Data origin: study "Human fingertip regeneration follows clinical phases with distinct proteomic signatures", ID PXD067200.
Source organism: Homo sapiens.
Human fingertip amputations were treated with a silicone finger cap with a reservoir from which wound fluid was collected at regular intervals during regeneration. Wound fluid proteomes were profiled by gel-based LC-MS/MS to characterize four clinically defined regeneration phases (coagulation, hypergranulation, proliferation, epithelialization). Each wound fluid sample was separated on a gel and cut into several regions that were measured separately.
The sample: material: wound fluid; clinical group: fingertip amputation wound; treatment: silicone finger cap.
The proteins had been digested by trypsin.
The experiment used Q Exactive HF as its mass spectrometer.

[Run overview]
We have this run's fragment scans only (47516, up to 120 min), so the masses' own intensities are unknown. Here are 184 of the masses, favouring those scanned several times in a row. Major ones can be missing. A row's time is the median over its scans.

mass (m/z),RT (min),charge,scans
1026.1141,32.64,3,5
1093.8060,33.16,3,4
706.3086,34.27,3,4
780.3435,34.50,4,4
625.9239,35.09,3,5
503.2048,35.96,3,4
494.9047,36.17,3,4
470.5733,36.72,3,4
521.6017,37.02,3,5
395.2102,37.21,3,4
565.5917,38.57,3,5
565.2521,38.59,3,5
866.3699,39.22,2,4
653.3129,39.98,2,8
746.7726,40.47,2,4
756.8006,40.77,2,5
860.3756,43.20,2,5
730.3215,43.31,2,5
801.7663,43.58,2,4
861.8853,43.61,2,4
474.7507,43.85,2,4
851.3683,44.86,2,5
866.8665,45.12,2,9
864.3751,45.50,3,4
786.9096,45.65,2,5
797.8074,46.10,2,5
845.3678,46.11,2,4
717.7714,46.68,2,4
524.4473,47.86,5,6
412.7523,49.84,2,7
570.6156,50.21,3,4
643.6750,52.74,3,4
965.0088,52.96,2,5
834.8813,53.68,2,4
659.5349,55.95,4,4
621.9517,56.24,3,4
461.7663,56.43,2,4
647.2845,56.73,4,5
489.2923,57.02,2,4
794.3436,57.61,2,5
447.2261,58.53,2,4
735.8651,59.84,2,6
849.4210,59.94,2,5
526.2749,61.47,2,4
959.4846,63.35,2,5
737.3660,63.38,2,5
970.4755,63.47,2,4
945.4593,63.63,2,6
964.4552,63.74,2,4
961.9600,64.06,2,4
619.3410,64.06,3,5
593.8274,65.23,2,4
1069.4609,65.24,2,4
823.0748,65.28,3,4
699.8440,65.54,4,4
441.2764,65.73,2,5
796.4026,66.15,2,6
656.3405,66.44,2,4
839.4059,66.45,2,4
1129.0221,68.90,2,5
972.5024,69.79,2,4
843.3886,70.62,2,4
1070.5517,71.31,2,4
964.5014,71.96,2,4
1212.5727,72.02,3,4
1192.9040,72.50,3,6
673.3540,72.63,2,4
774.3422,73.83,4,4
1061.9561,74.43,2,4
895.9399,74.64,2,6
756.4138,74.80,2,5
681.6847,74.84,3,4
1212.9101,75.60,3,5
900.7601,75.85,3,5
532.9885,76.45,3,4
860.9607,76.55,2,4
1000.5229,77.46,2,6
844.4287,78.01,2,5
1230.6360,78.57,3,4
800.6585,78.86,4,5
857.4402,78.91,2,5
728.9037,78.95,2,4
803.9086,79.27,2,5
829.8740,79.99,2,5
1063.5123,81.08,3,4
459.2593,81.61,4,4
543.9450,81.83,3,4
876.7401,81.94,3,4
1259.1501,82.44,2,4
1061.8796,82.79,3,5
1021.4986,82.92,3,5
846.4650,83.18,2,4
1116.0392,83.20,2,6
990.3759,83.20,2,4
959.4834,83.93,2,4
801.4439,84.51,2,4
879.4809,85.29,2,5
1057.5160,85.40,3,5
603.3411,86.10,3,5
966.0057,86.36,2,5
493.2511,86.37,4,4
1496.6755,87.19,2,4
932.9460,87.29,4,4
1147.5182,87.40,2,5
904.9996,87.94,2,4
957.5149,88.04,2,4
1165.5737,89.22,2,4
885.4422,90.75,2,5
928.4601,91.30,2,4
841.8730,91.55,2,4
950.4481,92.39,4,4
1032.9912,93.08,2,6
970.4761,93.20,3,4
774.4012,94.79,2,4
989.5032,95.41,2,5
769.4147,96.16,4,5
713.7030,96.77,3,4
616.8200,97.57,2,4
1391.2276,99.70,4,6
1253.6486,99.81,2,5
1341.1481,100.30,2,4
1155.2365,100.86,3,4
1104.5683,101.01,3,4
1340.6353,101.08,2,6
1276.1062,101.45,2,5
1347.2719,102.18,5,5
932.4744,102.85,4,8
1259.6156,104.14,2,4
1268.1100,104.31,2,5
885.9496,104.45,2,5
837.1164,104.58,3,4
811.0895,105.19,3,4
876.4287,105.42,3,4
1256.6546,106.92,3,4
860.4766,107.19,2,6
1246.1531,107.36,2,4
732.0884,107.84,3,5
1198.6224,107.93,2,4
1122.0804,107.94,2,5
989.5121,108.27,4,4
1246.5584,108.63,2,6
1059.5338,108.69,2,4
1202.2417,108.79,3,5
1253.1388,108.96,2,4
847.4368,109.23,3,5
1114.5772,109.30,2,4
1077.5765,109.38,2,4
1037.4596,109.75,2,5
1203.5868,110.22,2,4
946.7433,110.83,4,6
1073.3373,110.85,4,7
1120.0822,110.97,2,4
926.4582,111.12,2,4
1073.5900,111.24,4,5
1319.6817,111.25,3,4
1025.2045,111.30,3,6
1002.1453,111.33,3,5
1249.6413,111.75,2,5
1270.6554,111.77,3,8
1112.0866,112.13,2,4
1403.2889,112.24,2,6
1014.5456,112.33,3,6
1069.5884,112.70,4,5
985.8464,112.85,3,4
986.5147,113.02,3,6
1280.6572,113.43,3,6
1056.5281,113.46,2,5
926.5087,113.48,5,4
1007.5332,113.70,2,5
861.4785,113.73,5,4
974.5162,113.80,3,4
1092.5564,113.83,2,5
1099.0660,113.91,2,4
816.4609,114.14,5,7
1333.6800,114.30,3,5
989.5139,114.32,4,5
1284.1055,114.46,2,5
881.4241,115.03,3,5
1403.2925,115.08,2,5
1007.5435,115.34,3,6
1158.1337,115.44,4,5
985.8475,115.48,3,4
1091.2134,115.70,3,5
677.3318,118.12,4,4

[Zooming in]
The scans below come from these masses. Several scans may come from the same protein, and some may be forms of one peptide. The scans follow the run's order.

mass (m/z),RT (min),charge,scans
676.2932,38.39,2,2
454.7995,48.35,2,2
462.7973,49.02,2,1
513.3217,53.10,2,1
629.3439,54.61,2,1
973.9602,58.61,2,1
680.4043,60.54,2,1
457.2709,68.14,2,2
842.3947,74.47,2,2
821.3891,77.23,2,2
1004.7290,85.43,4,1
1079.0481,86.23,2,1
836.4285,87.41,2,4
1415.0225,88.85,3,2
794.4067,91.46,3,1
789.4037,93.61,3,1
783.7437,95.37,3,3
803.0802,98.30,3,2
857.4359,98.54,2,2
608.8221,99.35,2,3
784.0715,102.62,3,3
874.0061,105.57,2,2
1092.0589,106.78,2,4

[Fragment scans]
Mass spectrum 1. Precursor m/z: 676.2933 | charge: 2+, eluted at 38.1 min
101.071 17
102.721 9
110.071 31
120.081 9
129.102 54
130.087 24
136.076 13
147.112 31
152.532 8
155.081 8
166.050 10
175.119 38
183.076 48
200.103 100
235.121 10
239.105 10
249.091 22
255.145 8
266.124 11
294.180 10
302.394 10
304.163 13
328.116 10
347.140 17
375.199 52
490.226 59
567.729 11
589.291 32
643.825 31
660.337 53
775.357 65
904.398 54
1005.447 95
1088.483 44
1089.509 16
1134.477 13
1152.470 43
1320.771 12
Interpreted peaks: 101.071 imm. Q, 175.119 y1, 183.076 b2-NH3, 200.103 b2, 249.091 int M(+15.99)T, 304.163 y2, 347.140 b3, 375.199 y3, 490.226 y4, 589.291 y5, 660.337 y6, 775.357 y7, 904.398 y8, 1005.447 y9, 1088.483 y10-CH4SO, 1134.477 y10-H2O, 1152.470 y10
Peptide matches:
* AQM(+15.99)TEDAVDAER	almost certain
Protein: Complement C3 (C3, P01024)

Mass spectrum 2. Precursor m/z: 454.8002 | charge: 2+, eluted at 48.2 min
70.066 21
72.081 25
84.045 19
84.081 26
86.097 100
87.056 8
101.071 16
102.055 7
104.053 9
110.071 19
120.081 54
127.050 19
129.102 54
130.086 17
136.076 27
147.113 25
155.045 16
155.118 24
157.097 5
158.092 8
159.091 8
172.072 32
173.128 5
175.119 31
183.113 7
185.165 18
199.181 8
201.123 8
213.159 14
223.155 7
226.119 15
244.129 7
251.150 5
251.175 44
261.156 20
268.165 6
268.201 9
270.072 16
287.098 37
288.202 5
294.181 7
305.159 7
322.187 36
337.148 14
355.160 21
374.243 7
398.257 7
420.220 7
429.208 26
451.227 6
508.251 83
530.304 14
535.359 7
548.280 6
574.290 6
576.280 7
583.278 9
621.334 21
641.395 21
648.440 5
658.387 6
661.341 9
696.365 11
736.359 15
Interpreted peaks: 70.066 imm. P, 84.081 imm. K-NH3, 86.097 imm. L/I, 87.056 imm. N, 129.102 y1-H2O, 130.086 y1-NH3, 147.113 y1, 244.129 y2-NH3, 251.175 b2-NH3, 261.156 y2, 268.165 int GPL, 268.201 b2, 374.243 y3, 535.359 b5, 641.395 y6, 648.440 b6
Peptide matches:
* (+26.02)-LKGPLLNK	more likely than not
Protein: Complement C3 (C3, P01024), if the peptide is right

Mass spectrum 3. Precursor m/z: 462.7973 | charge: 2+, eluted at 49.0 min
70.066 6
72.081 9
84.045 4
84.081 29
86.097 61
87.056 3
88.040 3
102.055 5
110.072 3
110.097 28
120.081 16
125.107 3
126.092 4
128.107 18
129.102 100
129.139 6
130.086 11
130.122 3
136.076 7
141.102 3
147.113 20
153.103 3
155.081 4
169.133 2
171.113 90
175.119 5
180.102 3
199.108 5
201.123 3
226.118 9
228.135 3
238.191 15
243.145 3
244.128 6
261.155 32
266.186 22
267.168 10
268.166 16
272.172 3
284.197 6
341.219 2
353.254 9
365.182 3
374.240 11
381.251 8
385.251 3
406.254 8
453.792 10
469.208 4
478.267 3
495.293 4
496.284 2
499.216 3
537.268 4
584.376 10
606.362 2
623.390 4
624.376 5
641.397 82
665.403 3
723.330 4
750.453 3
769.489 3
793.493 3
Interpreted peaks: 70.066 imm. P, 84.081 imm. K-NH3, 86.097 imm. L/I, 87.056 imm. N, 128.107 a1, 129.102 y1-H2O, 130.086 y1-NH3, 147.113 y1, 155.081 int GP, 228.135 int LN, 243.145 y2-H2O, 244.128 y2-NH3, 261.155 y2, 266.186 b2-H2O, 267.168 b2-NH3, 268.166 int GPL, 284.197 b2, 341.219 b3, 374.240 y3, 381.251 int GPLL, 385.251 y7++, 453.792 precursor-H2O++, 584.376 y5, 624.376 y6-NH3, 641.397 y6, 769.489 y7
Peptide matches:
* (+42.01)-LKGPLLNK	about even
* LK(+42.01)GPLLNK	less likely
The site of the modification is ambiguous.
Protein: Complement C3 (C3, P01024)

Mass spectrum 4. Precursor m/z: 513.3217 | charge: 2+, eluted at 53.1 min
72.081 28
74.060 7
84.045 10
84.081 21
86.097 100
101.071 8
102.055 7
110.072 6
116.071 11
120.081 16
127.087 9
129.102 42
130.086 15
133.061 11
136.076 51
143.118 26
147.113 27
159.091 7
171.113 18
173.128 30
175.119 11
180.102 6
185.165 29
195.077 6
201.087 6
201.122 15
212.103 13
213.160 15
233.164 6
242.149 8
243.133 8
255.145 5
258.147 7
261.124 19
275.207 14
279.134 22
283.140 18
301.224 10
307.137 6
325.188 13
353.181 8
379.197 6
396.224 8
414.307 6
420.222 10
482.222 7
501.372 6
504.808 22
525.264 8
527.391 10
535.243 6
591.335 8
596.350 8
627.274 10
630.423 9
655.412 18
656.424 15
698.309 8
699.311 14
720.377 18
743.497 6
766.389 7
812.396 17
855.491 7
Interpreted peaks: 84.045 imm. E-H2O, 84.081 imm. K-NH3, 86.097 imm. L/I, 101.071 imm. Q, 102.055 imm. E, 127.087 a1, 129.102 y1-H2O, 130.086 y1-NH3, 147.113 y1, 195.077 b2-NH3, 212.103 b2, 242.149 int GAL, 255.145 a3, 275.207 y2, 283.140 b3, 379.197 b4-NH3, 396.224 b4, 501.372 y4, 504.808 precursor-NH3++, 525.264 b5, 630.423 y5, 743.497 y6
Peptide matches:
* (+26.02)-QGALELIKK	highly likely
Protein: Complement C3 (C3, P01024)

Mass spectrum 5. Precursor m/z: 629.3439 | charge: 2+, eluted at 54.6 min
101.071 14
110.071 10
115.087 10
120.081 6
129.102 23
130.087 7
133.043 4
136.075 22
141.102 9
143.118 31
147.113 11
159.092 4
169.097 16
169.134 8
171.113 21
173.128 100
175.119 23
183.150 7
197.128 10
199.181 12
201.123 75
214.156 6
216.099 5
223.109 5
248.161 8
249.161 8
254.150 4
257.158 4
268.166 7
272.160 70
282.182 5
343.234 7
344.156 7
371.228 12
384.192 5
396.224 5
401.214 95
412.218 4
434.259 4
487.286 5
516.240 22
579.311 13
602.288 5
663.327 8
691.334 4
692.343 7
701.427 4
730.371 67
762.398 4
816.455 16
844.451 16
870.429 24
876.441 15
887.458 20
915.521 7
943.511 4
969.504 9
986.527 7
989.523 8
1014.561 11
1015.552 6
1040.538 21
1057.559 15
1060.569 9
Interpreted peaks: 143.118 int VA-CO, 171.113 int VA, 173.128 a2, 175.119 y1, 201.123 b2, 254.150 b3-H2O, 272.160 b3, 343.234 a4, 371.228 b4, 384.192 y3-NH3, 401.214 y3, 516.240 y4, 730.371 y6, 870.429 y7-NH3, 887.458 y7, 969.504 y8-NH3, 986.527 y8, 1040.538 y9-NH3, 1057.559 y9
Peptide matches:
* TVAVR(+0.98)TLDPER	highly likely
Protein: Complement C3 (C3, P01024)

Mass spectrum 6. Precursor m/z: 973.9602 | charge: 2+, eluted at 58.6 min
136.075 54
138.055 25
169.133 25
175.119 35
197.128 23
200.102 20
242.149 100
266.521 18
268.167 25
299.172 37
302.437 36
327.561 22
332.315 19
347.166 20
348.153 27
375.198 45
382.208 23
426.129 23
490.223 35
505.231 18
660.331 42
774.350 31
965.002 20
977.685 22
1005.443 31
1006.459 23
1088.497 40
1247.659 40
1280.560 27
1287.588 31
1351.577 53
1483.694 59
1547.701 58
Against scan 1, this peptide measures about 595.33 Da heavier. The peaks in common include that scan's y1, y3, y4, y6 and y9.
Interpreted peaks: 169.133 int PV-CO, 175.119 y1, 197.128 int PV, 200.102 int AQ, 242.149 b2, 268.167 int PVA, 299.172 b3, 375.198 y3, 382.208 b4-H2O, 490.223 y4, 660.331 y6, 774.350 y14++, 1005.443 y9, 1287.588 b12, 1351.577 y12, 1483.694 y14-CH4SO, 1547.701 y14
Peptide matches:
* LQGTPVAQM(+15.99)TEDAVDAER	almost certain
Protein: Complement C3 (C3, P01024)

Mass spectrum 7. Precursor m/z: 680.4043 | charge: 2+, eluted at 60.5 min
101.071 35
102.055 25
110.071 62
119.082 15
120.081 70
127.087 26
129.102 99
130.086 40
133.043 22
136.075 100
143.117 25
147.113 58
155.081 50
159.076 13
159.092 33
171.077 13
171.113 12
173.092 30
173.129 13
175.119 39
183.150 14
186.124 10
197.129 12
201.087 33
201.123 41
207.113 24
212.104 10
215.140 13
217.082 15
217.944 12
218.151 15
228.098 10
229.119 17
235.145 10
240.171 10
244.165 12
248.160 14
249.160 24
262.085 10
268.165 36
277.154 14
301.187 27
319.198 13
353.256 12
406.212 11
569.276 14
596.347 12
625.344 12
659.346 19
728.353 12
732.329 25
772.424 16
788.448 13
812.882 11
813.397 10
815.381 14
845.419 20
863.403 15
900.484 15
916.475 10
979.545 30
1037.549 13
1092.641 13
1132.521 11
Interpreted peaks: 120.081 imm. F, 127.087 a2, 129.102 y1-H2O, 130.086 y1-NH3, 147.113 y1, 155.081 b2, 201.123 y2-NH3, 218.151 y2, 240.171 a3, 268.165 b3, 301.187 y3-H2O, 319.198 y3, 979.545 y8, 1092.641 y9
Peptide matches:
* GPLLNK(+57.02)FLTTAK	more likely than not
Protein: Complement C3 (C3, P01024), if the peptide is right

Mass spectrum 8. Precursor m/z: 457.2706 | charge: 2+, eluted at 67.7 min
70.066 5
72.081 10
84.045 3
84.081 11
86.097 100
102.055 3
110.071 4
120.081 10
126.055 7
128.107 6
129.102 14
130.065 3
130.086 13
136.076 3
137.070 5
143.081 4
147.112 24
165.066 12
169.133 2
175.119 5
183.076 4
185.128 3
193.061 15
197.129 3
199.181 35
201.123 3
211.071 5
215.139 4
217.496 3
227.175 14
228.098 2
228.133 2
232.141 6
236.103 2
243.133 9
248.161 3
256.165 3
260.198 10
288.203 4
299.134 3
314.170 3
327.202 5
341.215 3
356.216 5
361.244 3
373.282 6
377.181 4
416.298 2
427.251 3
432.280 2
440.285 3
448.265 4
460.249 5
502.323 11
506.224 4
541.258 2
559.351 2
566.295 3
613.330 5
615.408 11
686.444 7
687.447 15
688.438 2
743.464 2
Interpreted peaks: 84.045 imm. E-H2O, 84.081 imm. K-NH3, 86.097 imm. L/I, 102.055 imm. E, 129.102 y1-H2O, 130.086 y1-NH3, 143.081 a1, 147.112 y1, 185.128 int AL, 199.181 int LI-CO, 211.071 b2-NH3, 215.139 int LE-CO, 227.175 int LI, 228.098 b2, 243.133 int LE, 260.198 y2, 299.134 b3, 314.170 int ALE, 356.216 int LEL, 373.282 y3, 427.251 int ALEL, 448.265 precursor-H2O++, 502.323 y4, 541.258 b5, 615.408 y5, 686.444 y6, 743.464 y7
Peptide matches:
* (+42.01)-QGALELIK	highly likely
Protein: Complement C3 (C3, P01024)

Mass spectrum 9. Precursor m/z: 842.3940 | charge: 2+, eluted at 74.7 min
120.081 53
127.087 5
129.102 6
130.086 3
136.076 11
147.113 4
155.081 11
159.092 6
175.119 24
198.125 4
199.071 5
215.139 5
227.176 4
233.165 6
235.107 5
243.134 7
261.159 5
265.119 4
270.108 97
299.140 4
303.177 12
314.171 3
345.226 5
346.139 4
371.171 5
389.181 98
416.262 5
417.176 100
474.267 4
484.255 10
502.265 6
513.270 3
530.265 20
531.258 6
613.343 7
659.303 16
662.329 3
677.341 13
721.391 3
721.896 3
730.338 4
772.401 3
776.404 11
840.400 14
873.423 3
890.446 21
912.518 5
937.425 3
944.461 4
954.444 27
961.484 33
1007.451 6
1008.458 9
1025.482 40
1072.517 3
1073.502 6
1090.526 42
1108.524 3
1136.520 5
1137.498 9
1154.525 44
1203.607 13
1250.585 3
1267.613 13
Interpreted peaks: 120.081 imm. F, 127.087 a2, 136.076 imm. Y, 155.081 b2, 175.119 y1, 215.139 int LE-CO, 233.165 int FL-CO, 243.134 int LE, 261.159 int FL, 270.108 b3, 303.177 y2, 314.171 int LEA, 389.181 a4, 416.262 y3, 417.176 b4, 502.265 a5, 530.265 b5, 613.343 y5-CH4SO, 659.303 b6, 677.341 y5, 730.338 b7, 776.404 y6-CH4SO, 840.400 y6, 890.446 y7-CH4SO, 937.425 y7-NH3, 954.444 y7, 961.484 y8-CH4SO, 1007.451 b9, 1008.458 y8-NH3, 1025.482 y8, 1090.526 y9-CH4SO, 1136.520 y9-H2O, 1137.498 y9-NH3, 1154.525 y9, 1203.607 y10-CH4SO, 1250.585 y10-NH3, 1267.613 y10
Peptide matches:
* (+26.02)-AGDFLEANYM(+15.99)NLQR	highly likely
Protein: Complement C3 (C3, P01024)

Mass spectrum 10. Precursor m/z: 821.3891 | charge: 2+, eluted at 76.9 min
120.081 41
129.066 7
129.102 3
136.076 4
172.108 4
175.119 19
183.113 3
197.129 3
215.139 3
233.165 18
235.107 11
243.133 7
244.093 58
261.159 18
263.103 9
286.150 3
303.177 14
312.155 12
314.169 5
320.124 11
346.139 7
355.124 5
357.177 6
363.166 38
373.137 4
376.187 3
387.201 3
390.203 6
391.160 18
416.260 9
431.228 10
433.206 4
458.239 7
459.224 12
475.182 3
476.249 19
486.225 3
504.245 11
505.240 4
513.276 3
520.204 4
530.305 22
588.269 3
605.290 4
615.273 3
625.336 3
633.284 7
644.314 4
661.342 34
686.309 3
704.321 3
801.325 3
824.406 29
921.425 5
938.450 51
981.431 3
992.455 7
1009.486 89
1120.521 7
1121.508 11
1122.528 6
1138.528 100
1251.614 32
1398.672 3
Compared with scan 9, this peptide measures about 42.01 Da lighter. The peaks in common include scan 9's y1, y2 and y3.
Interpreted peaks: 120.081 imm. F, 129.066 b2, 136.076 imm. Y, 175.119 y1, 215.139 int LE-CO, 233.165 int FL-CO, 235.107 int DF-CO, 243.133 int LE, 244.093 b3, 261.159 int FL, 263.103 int DF, 286.150 y2-NH3, 303.177 y2, 314.169 int LEA, 320.124 int GDF, 363.166 a4, 376.187 int DFL, 390.203 int FLE, 391.160 b4, 416.260 y3, 433.206 int GDFL, 476.249 a5, 504.245 b5, 513.276 y4-NH3, 530.305 y4, 605.290 a6, 615.273 b6-H2O, 633.284 b6, 644.314 y5-NH3, 661.342 y5, 686.309 b7-H2O, 704.321 b7, 824.406 y6, 921.425 y7-NH3, 938.450 y7, 981.431 b9, 992.455 y8-NH3, 1009.486 y8, 1120.521 y9-H2O, 1121.508 y9-NH3, 1138.528 y9, 1251.614 y10, 1398.672 y11
Peptide matches:
* AGDFLEANYMNLQR	almost certain
Protein: Complement C3 (C3, P01024)

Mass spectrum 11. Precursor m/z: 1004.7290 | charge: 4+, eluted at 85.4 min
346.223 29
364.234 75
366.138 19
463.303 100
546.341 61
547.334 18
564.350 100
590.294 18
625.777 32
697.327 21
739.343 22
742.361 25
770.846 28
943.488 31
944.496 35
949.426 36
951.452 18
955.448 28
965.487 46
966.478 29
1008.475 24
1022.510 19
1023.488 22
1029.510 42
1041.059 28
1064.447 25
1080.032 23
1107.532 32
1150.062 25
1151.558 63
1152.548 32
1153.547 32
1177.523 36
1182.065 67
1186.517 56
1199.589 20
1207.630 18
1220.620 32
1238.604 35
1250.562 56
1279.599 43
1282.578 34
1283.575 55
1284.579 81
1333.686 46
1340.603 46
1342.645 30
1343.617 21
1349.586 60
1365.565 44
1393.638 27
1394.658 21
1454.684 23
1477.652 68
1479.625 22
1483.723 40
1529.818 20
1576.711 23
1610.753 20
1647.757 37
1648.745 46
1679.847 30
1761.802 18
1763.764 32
Interpreted peaks: 346.223 b3-H2O, 364.234 b3, 463.303 b4, 546.341 b5-H2O, 564.350 b5, 590.294 y4, 697.327 b13++, 739.343 y11++, 770.846 b14++, 949.426 y7, 965.487 b9, 1022.510 b10, 1029.510 y17++, 1064.447 y8, 1080.032 y18++, 1150.062 y20-CH4SO++, 1151.558 b11, 1153.547 y19++, 1177.523 y9, 1182.065 y20++, 1238.604 y21++, 1279.599 b12, 1340.603 y10, 1393.638 b13, 1477.652 y11, 1576.711 y12, 1647.757 y13
Peptide matches:
* HLIVTPSGC(+57.02)GEQNM(+15.99)IGM(+15.99)TPTVIAVHYLDETEQWEK	almost certain
Protein: Complement C3 (C3, P01024)

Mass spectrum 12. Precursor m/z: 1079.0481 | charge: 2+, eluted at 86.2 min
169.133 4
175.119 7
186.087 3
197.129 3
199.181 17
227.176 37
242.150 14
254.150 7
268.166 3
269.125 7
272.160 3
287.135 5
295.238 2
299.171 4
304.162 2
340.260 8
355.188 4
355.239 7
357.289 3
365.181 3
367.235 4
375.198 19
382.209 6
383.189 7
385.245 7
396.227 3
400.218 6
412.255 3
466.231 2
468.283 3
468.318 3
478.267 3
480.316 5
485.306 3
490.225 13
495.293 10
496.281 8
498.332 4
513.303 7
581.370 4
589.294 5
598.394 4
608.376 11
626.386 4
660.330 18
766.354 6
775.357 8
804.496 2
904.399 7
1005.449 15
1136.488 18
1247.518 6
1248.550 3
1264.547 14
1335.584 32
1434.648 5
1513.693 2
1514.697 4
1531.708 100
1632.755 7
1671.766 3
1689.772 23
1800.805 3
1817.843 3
Relative to scan 6, the neutral mass is about 210.18 Da heavier. Recurring here: that scan's y1, y3, y4, y6 and y9.
Interpreted peaks: 169.133 int PV-CO, 175.119 y1, 186.087 int QG, 197.129 int PV, 199.181 a2, 227.176 b2, 242.150 int LQ, 268.166 int PVA, 287.135 y2-NH3, 299.171 int LQG, 304.162 y2, 340.260 b3, 375.198 y3, 396.227 int PVAQ, 400.218 int LQGT, 412.255 int LLQG, 468.318 b4, 490.225 y4, 589.294 y5, 598.394 a6, 608.376 b6-H2O, 626.386 b6, 660.330 y6, 766.354 y14++, 775.357 y7, 804.496 b8-H2O, 904.399 y8, 1005.449 y9, 1136.488 y10, 1247.518 y11-NH3, 1264.547 y11, 1335.584 y12, 1434.648 y13, 1513.693 y14-H2O, 1514.697 y14-H2O M+1, 1531.708 y14, 1632.755 y15, 1671.766 y16-H2O, 1689.772 y16, 1800.805 y17-NH3, 1817.843 y17
Peptide matches:
* ILLQGTPVAQMTEDAVDAER	almost certain
Protein: Complement C3 (C3, P01024)

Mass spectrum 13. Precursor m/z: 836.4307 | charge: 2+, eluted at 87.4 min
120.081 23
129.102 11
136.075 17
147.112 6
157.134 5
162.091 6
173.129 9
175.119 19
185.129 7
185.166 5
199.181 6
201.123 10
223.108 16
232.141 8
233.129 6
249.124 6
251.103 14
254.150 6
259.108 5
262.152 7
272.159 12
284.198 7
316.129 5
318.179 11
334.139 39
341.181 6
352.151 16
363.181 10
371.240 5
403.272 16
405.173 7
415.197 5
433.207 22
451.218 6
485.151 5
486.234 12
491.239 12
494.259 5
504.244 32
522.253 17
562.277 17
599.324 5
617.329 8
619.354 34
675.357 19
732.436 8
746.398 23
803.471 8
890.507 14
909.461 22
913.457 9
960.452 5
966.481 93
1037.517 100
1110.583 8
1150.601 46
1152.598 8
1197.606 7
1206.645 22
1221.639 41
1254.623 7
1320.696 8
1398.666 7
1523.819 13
Interpreted peaks: 136.075 imm. Y, 157.134 int AI-CO, 173.129 int TV-CO, 175.119 y1, 185.129 int AI, 201.123 int TV, 223.108 a2, 232.141 y2, 251.103 b2, 254.150 int TVA-H2O, 272.159 int TVA, 284.198 int VAI, 334.139 b3-H2O, 352.151 b3, 363.181 y3, 433.207 b4-H2O, 451.218 b4, 491.239 y4, 494.259 a5, 504.244 b5-H2O, 522.253 b5, 562.277 y5, 617.329 b6-H2O, 675.357 y6, 746.398 y7, 909.461 y8, 966.481 y9, 1037.517 y10, 1110.583 b11, 1150.601 y11, 1221.639 y12, 1320.696 y13
Peptide matches:
* SYTVAIAGYALAQMGR	almost certain
Protein: Complement C3 (C3, P01024)

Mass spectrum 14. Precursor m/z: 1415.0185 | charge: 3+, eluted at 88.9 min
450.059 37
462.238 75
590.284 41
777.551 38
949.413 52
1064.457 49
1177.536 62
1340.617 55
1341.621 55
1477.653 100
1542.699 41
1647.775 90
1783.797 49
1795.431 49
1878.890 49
Interpreted peaks: 462.238 y3, 590.284 y4, 949.413 y7, 1064.457 y8, 1177.536 y9, 1340.617 y10, 1341.621 y10 M+1, 1477.653 y11, 1647.775 y13, 1878.890 b17-NH3
Peptide matches:
* LKHLIVTPSGC(+57.02)GEQN(+0.98)M(+15.99)IGMTPTVIAVHYLDETEQWEK selected as M+1	less likely
* LKHLIVTPSGC(+57.02)GEQNMIGM(+15.99)TPTVIAVHYLDETEQWEK selected as M+2	less likely
* LKHLIVTPSGC(+57.02)GEQNM(+15.99)IGMTPTVIAVHYLDETEQWEK selected as M+2	less likely
* LKHLIVTPSGC(+57.02)GEQ(+0.98)NM(+15.99)IGMTPTVIAVHYLDETEQWEK selected as M+1	less likely
Protein: Complement C3 (C3, P01024), if the peptide is right

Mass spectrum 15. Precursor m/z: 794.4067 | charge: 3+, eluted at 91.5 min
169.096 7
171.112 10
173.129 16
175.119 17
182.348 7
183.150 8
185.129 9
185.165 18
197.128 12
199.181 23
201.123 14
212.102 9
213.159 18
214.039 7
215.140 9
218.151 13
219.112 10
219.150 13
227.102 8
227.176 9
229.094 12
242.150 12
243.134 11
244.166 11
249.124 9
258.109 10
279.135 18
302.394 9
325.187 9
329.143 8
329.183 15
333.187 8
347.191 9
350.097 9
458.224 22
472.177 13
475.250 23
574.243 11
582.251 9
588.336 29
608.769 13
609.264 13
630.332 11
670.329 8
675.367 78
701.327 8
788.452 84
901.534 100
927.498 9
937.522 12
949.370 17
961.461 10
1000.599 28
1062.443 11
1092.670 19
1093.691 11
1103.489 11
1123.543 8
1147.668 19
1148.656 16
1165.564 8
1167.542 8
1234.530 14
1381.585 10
Interpreted peaks: 185.129 int AL, 185.165 int VL-CO, 197.128 int LT-H2O, 199.181 int LI-CO, 201.123 y2-NH3, 213.159 int VL, 215.140 int LT, 218.151 y2, 219.112 int AF, 227.176 int LI, 229.094 b2, 242.150 int LQ, 258.109 int QE, 329.143 int QEA, 329.183 y3-H2O, 347.191 y3, 458.224 y4-NH3, 472.177 b4, 475.250 y4, 582.251 b10++, 588.336 y5, 608.769 b11-H2O++, 609.264 b11-NH3++, 675.367 y6, 788.452 y7, 901.534 y8, 949.370 b8, 1000.599 y9, 1062.443 b9, 1147.668 y10, 1234.530 b11, 1381.585 b12
Peptide matches:
* NNNEKDM(+31.99)ALTAFVLISLQEAK	more likely than not
Protein: Complement C3 (C3, P01024), if the peptide is right

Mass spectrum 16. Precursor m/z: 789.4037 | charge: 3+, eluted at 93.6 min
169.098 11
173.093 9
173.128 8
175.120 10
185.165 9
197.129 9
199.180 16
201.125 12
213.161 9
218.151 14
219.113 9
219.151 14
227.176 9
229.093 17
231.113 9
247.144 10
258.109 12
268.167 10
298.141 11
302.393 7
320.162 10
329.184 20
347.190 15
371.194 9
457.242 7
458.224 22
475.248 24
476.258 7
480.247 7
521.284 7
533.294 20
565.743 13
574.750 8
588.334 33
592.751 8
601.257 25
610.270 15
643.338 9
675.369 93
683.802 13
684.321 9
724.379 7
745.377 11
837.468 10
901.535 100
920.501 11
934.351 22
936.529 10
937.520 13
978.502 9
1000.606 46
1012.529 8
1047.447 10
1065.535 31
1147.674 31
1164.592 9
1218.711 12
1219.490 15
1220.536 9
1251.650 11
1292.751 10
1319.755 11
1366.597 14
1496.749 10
Interpreted peaks: 173.093 int TA, 185.165 int VL-CO, 199.180 int LI-CO, 201.125 y2-NH3, 213.161 int VL, 218.151 y2, 219.113 int AF, 219.151 int FV-CO, 227.176 int LI, 229.093 b2, 247.144 int FV, 258.109 int QE, 320.162 int TAF, 329.184 y3-H2O, 347.190 y3, 371.194 int LQE, 457.242 y4-H2O, 458.224 y4-NH3, 475.248 y4, 565.743 b10-H2O++, 574.750 b10++, 588.334 y5, 601.257 b5, 610.270 b11++, 675.369 y6, 683.802 b12++, 901.535 y8, 934.351 b8, 1000.606 y9, 1047.447 b9, 1147.674 y10, 1218.711 y11, 1319.755 y12, 1366.597 b12
Peptide matches:
* NNN(+0.98)EKDM(+15.99)ALTAFVLISLQEAK	more likely than not
* NN(+0.98)NEKDM(+15.99)ALTAFVLISLQEAK	less likely
The site of the modification is ambiguous.
Protein: Complement C3 (C3, P01024)

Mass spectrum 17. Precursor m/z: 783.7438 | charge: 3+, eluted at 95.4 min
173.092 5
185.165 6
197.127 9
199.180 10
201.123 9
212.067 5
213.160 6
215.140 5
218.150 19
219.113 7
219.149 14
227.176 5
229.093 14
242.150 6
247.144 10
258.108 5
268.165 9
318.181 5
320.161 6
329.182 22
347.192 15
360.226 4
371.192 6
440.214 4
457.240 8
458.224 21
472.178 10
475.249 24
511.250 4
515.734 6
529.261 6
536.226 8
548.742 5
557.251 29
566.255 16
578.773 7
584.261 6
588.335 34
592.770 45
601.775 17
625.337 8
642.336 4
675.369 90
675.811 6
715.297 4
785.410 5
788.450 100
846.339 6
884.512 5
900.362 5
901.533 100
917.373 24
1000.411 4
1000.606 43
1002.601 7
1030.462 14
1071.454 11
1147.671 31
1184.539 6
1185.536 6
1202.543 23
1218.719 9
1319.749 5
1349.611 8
Interpreted peaks: 173.092 int TA, 185.165 int VL-CO, 197.127 int LT-H2O, 199.180 int LI-CO, 201.123 y2-NH3, 212.067 b2-NH3, 213.160 int VL, 215.140 int LT, 218.150 y2, 219.113 int AF, 219.149 int FV-CO, 227.176 int LI, 229.093 b2, 242.150 int LQ, 247.144 int FV, 258.108 int QE, 318.181 int AFV, 320.161 int TAF, 329.182 y3-H2O, 347.192 y3, 360.226 int FVL, 371.192 int LQE, 457.240 y4-H2O, 458.224 y4-NH3, 472.178 b4, 475.249 y4, 515.734 b9++, 557.251 b10-H2O++, 566.255 b10++, 588.335 y5, 592.770 b11-H2O++, 601.775 b11++, 675.369 y6, 715.297 b6, 788.450 y7, 846.339 b7, 884.512 y8-NH3, 900.362 b8-NH3, 901.533 y8, 917.373 b8, 1000.606 y9, 1030.462 b9, 1147.671 y10, 1184.539 b11-H2O, 1185.536 b11-H2O M+1, 1202.543 b11, 1218.719 y11, 1319.749 y12, 1349.611 b12
Peptide matches:
* NNNEKDMALTAFVLISLQEAK	almost certain
Protein: Complement C3 (C3, P01024)

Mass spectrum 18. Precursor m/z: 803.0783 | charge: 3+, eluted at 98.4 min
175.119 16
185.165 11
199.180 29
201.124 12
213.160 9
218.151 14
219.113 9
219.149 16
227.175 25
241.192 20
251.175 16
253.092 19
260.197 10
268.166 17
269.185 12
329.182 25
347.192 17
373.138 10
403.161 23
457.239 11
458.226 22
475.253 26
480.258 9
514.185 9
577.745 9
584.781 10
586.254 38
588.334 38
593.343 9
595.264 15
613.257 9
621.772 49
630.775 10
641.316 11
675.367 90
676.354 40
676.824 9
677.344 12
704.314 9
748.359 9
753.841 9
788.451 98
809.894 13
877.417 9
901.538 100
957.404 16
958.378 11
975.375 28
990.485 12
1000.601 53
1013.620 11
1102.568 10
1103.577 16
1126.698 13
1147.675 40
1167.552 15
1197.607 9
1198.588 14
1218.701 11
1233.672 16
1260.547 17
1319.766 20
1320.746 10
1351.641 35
Compared with scan 17, this peptide measures about 58.00 Da heavier. Recurring here: that scan's y5, y6, y7, y8, y9, y10, y11 and y12. Moved by the same mass, divided by the ion's charge: that scan's b8 to 975.375, b10++ to 595.264, b11 to 1260.547, b11++ to 630.775.
Interpreted peaks: 185.165 int VL-CO, 199.180 int LI-CO, 201.124 y2-NH3, 213.160 int VL, 218.151 y2, 219.113 int AF, 227.175 int LI, 253.092 b2-H2O, 329.182 y3-H2O, 347.192 y3, 457.239 y4-H2O, 458.226 y4-NH3, 475.253 y4, 514.185 b4, 586.254 b10-H2O++, 588.334 y5, 595.264 b10++, 621.772 b11-H2O++, 630.775 b11++, 675.367 y6, 704.314 b12++, 753.841 b13++, 788.451 y7, 901.538 y8, 975.375 b8, 1000.601 y9, 1147.675 y10, 1218.701 y11, 1260.547 b11, 1319.766 y12
Peptide matches:
* (+42.01)-NNNEKDM(+15.99)ALTAFVLISLQEAK	more likely than not
Protein: Complement C3 (C3, P01024), if the peptide is right

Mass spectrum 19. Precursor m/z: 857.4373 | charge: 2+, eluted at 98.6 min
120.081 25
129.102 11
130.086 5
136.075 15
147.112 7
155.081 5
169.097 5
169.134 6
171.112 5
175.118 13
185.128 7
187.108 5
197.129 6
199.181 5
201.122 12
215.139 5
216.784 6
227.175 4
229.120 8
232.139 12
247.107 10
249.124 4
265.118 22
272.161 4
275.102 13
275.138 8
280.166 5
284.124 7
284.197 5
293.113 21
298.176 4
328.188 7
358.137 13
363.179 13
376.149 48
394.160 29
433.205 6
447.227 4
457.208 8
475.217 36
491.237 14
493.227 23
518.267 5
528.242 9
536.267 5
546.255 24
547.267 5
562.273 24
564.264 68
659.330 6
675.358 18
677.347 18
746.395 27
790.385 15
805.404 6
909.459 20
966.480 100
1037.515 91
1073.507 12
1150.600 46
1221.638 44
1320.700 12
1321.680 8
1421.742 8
Compared with scan 13, this peptide measures about 42.01 Da heavier. The peaks in common include scan 13's y6, y7, y8, y9, y10, y11, y12 and y13. Moved by the same mass: that scan's b2 to 293.113, b3 to 394.160, b4 to 493.227, b5 to 564.264.
Interpreted peaks: 136.075 imm. Y, 171.112 int VA, 175.118 y1, 185.128 int AI, 201.122 int TV, 232.139 y2, 265.118 a2, 272.161 int TVA, 275.102 b2-H2O, 284.197 int VAI, 293.113 b2, 363.179 y3, 376.149 b3-H2O, 394.160 b3, 475.217 b4-H2O, 491.237 y4, 493.227 b4, 536.267 a5, 546.255 b5-H2O, 562.273 y5, 564.264 b5, 675.358 y6, 677.347 b6, 746.395 y7, 805.404 b8, 909.459 y8, 966.480 y9, 1037.515 y10, 1150.600 y11, 1221.638 y12, 1320.700 y13, 1421.742 y14
Peptide matches:
* (+42.01)-SYTVAIAGYALAQMGR	highly likely
Protein: Complement C3 (C3, P01024)

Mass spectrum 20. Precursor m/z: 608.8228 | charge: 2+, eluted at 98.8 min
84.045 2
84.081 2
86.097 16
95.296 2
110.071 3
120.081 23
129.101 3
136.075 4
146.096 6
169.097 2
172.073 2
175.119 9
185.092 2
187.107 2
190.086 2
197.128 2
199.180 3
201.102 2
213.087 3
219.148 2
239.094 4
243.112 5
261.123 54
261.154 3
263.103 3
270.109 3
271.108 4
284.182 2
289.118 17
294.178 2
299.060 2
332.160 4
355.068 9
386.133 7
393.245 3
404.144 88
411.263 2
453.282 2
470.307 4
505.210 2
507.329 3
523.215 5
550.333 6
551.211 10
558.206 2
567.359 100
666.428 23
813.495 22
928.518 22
Interpreted peaks: 120.081 imm. F, 175.119 y1, 197.128 int VP, 261.123 a2, 263.103 int FD, 271.108 b2-H2O, 284.182 y5++, 289.118 b2, 294.178 int VPP, 386.133 b3-H2O, 393.245 int VPPV, 404.144 b3, 453.282 y4-NH3, 470.307 y4, 523.215 a4, 550.333 y5-NH3, 551.211 b4, 567.359 y5, 666.428 y6, 813.495 y7, 928.518 y8
Peptide matches:
* (+26.02)-DFDFVPPVVR	highly likely
Protein: Complement C3 (C3, P01024)

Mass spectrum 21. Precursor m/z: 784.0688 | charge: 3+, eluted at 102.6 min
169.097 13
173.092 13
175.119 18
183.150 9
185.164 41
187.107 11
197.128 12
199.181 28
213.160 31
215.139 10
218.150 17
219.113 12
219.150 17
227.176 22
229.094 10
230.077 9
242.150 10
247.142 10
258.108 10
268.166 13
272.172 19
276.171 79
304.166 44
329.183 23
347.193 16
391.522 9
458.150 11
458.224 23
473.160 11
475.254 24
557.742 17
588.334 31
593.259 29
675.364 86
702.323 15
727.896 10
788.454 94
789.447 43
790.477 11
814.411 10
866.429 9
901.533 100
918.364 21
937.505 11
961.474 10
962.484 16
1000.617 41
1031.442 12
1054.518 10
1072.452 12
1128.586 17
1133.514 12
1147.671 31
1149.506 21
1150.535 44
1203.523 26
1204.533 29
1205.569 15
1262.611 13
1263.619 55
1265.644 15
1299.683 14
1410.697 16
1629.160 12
Interpreted peaks: 173.092 int TA, 185.164 int VL-CO, 197.128 int LT-H2O, 199.181 int LI-CO, 213.160 int VL, 215.139 int LT, 218.150 y2, 219.113 int AF, 219.150 int FV-CO, 227.176 int LI, 229.094 int NN, 230.077 b2, 242.150 int LQ, 247.142 int FV, 258.108 int QE, 329.183 y3-H2O, 347.193 y3, 458.224 y4-NH3, 473.160 b4, 475.254 y4, 557.742 b10-H2O++, 588.334 y5, 593.259 b11-H2O++, 675.364 y6, 788.454 y7, 901.533 y8, 918.364 b8, 1000.617 y9, 1031.442 b9, 1147.671 y10, 1203.523 b11, 1204.533 b11 M+1
Peptide matches:
* N(+0.98)NNEKDMALTAFVLISLQEAK	about even
* NN(+0.98)NEKDMALTAFVLISLQEAK	about even
* NNN(+0.98)EKDMALTAFVLISLQEAK	less likely
The site of the modification is ambiguous.
Protein: Complement C3 (C3, P01024)

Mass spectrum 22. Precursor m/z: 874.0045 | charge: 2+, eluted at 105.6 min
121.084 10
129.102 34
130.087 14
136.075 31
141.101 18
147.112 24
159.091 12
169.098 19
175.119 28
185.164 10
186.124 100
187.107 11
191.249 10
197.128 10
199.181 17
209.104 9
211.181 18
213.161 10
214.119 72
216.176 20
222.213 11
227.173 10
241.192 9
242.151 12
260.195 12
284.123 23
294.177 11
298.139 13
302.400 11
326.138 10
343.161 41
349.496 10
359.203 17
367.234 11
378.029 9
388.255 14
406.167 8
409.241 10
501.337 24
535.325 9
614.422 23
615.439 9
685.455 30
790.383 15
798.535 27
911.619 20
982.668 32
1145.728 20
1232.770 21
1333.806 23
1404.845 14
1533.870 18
Interpreted peaks: 129.102 y1-H2O, 130.087 y1-NH3, 136.075 imm. Y, 147.112 y1, 186.124 a2, 199.181 int LL-CO, 214.119 b2, 227.173 int LL, 242.151 int LQ, 260.195 y2, 326.138 b3-NH3, 343.161 b3, 388.255 y3, 501.337 y4, 614.422 y5, 685.455 y6, 798.535 y7, 911.619 y8, 982.668 y9, 1145.728 y10, 1232.770 y11, 1333.806 y12, 1404.845 y13, 1533.870 y14
Peptide matches:
* NVEATSYALLALLQLK	almost certain
Protein: Complement C3 (C3, P01024)

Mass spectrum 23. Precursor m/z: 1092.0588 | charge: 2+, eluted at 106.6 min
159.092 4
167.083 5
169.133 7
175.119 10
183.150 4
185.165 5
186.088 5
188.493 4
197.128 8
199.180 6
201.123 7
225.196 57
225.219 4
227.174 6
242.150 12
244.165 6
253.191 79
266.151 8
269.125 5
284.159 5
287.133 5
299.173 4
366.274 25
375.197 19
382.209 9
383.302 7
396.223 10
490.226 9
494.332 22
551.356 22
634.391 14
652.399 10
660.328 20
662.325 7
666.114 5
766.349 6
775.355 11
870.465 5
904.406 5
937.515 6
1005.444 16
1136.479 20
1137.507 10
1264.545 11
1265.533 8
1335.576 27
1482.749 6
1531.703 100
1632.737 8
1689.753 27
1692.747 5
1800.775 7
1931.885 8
Relative to scan 12, this peptide measures about 26.02 Da heavier. Recurring here: scan 12's y9, y10, y11, y12, y14, y14++, y15 and y16. Moved by the same mass: scan 12's b2 to 253.191, b3 to 366.274, b4 to 494.332, b6 to 652.399.
Interpreted peaks: 169.133 int PV-CO, 175.119 y1, 186.088 int QG, 197.128 int PV, 199.180 int LL-CO, 225.196 a2, 227.174 int LL, 242.150 int LQ, 253.191 b2, 287.133 y2-NH3, 366.274 b3, 375.197 y3, 396.223 int PVAQ, 490.226 y4, 494.332 b4, 551.356 b5, 634.391 b6-H2O, 652.399 b6, 660.328 y6, 766.349 y14++, 775.355 y7, 904.406 y8, 1005.444 y9, 1136.479 y10, 1264.545 y11, 1335.576 y12, 1531.703 y14, 1632.737 y15, 1689.753 y16, 1800.775 y17-NH3
Peptide matches:
* (+26.02)-ILLQGTPVAQMTEDAVDAER	highly likely
Protein: Complement C3 (C3, P01024)

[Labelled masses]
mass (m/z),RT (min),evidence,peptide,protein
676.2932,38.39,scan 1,AQM(+15.99)TEDAVDAER,C3
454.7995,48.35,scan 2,(+26.02)-LKGPLLNK (uncertain),"C3, if the peptide is right"
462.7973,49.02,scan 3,(+42.01)-LKGPLLNK (site uncertain),C3
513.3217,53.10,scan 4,(+26.02)-QGALELIKK,C3
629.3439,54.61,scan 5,TVAVR(+0.98)TLDPER,C3
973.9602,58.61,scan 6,LQGTPVAQM(+15.99)TEDAVDAER,C3
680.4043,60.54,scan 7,GPLLNK(+57.02)FLTTAK (uncertain),"C3, if the peptide is right"
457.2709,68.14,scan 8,(+42.01)-QGALELIK,C3
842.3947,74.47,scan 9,(+26.02)-AGDFLEANYM(+15.99)NLQR,C3
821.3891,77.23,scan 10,AGDFLEANYMNLQR,C3
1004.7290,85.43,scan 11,HLIVTPSGC(+57.02)GEQNM(+15.99)IGM(+15.99)TPTVIAVHYLDETEQWEK,C3
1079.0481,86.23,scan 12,ILLQGTPVAQMTEDAVDAER,C3
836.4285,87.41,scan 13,SYTVAIAGYALAQMGR,C3
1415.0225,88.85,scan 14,LKHLIVTPSGC(+57.02)GEQN(+0.98)M(+15.99)IGMTPTVIAVHYLDETEQWEK selected as M+1 (only a guess),"C3, if the peptide is right"
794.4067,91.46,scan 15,NNNEKDM(+31.99)ALTAFVLISLQEAK (uncertain),"C3, if the peptide is right"
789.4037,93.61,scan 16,NNN(+0.98)EKDM(+15.99)ALTAFVLISLQEAK (site uncertain),C3
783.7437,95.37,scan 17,NNNEKDMALTAFVLISLQEAK,C3
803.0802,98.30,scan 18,(+42.01)-NNNEKDM(+15.99)ALTAFVLISLQEAK (uncertain),"C3, if the peptide is right"
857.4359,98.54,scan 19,(+42.01)-SYTVAIAGYALAQMGR,C3
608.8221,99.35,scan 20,(+26.02)-DFDFVPPVVR,C3
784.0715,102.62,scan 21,N(+0.98)NNEKDMALTAFVLISLQEAK (site uncertain),C3
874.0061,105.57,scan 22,NVEATSYALLALLQLK,C3
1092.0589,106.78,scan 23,(+26.02)-ILLQGTPVAQMTEDAVDAER,C3

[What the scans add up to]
- Scans 1, 3, 4, 5, 6, 8, 9, 10, 11, 12, 13, 16, 17, 19, 20, 21, 22 and 23: 13 peptides of Complement C3 (C3, P01024). These scans cover residues 941-951, 980-999, 1002-1036, 1043-1051, 1135-1155, 1172-1209 and 1229-1254 of its 1663 residues. Scans 2, 7, 14, 15 and 18 may belong here too.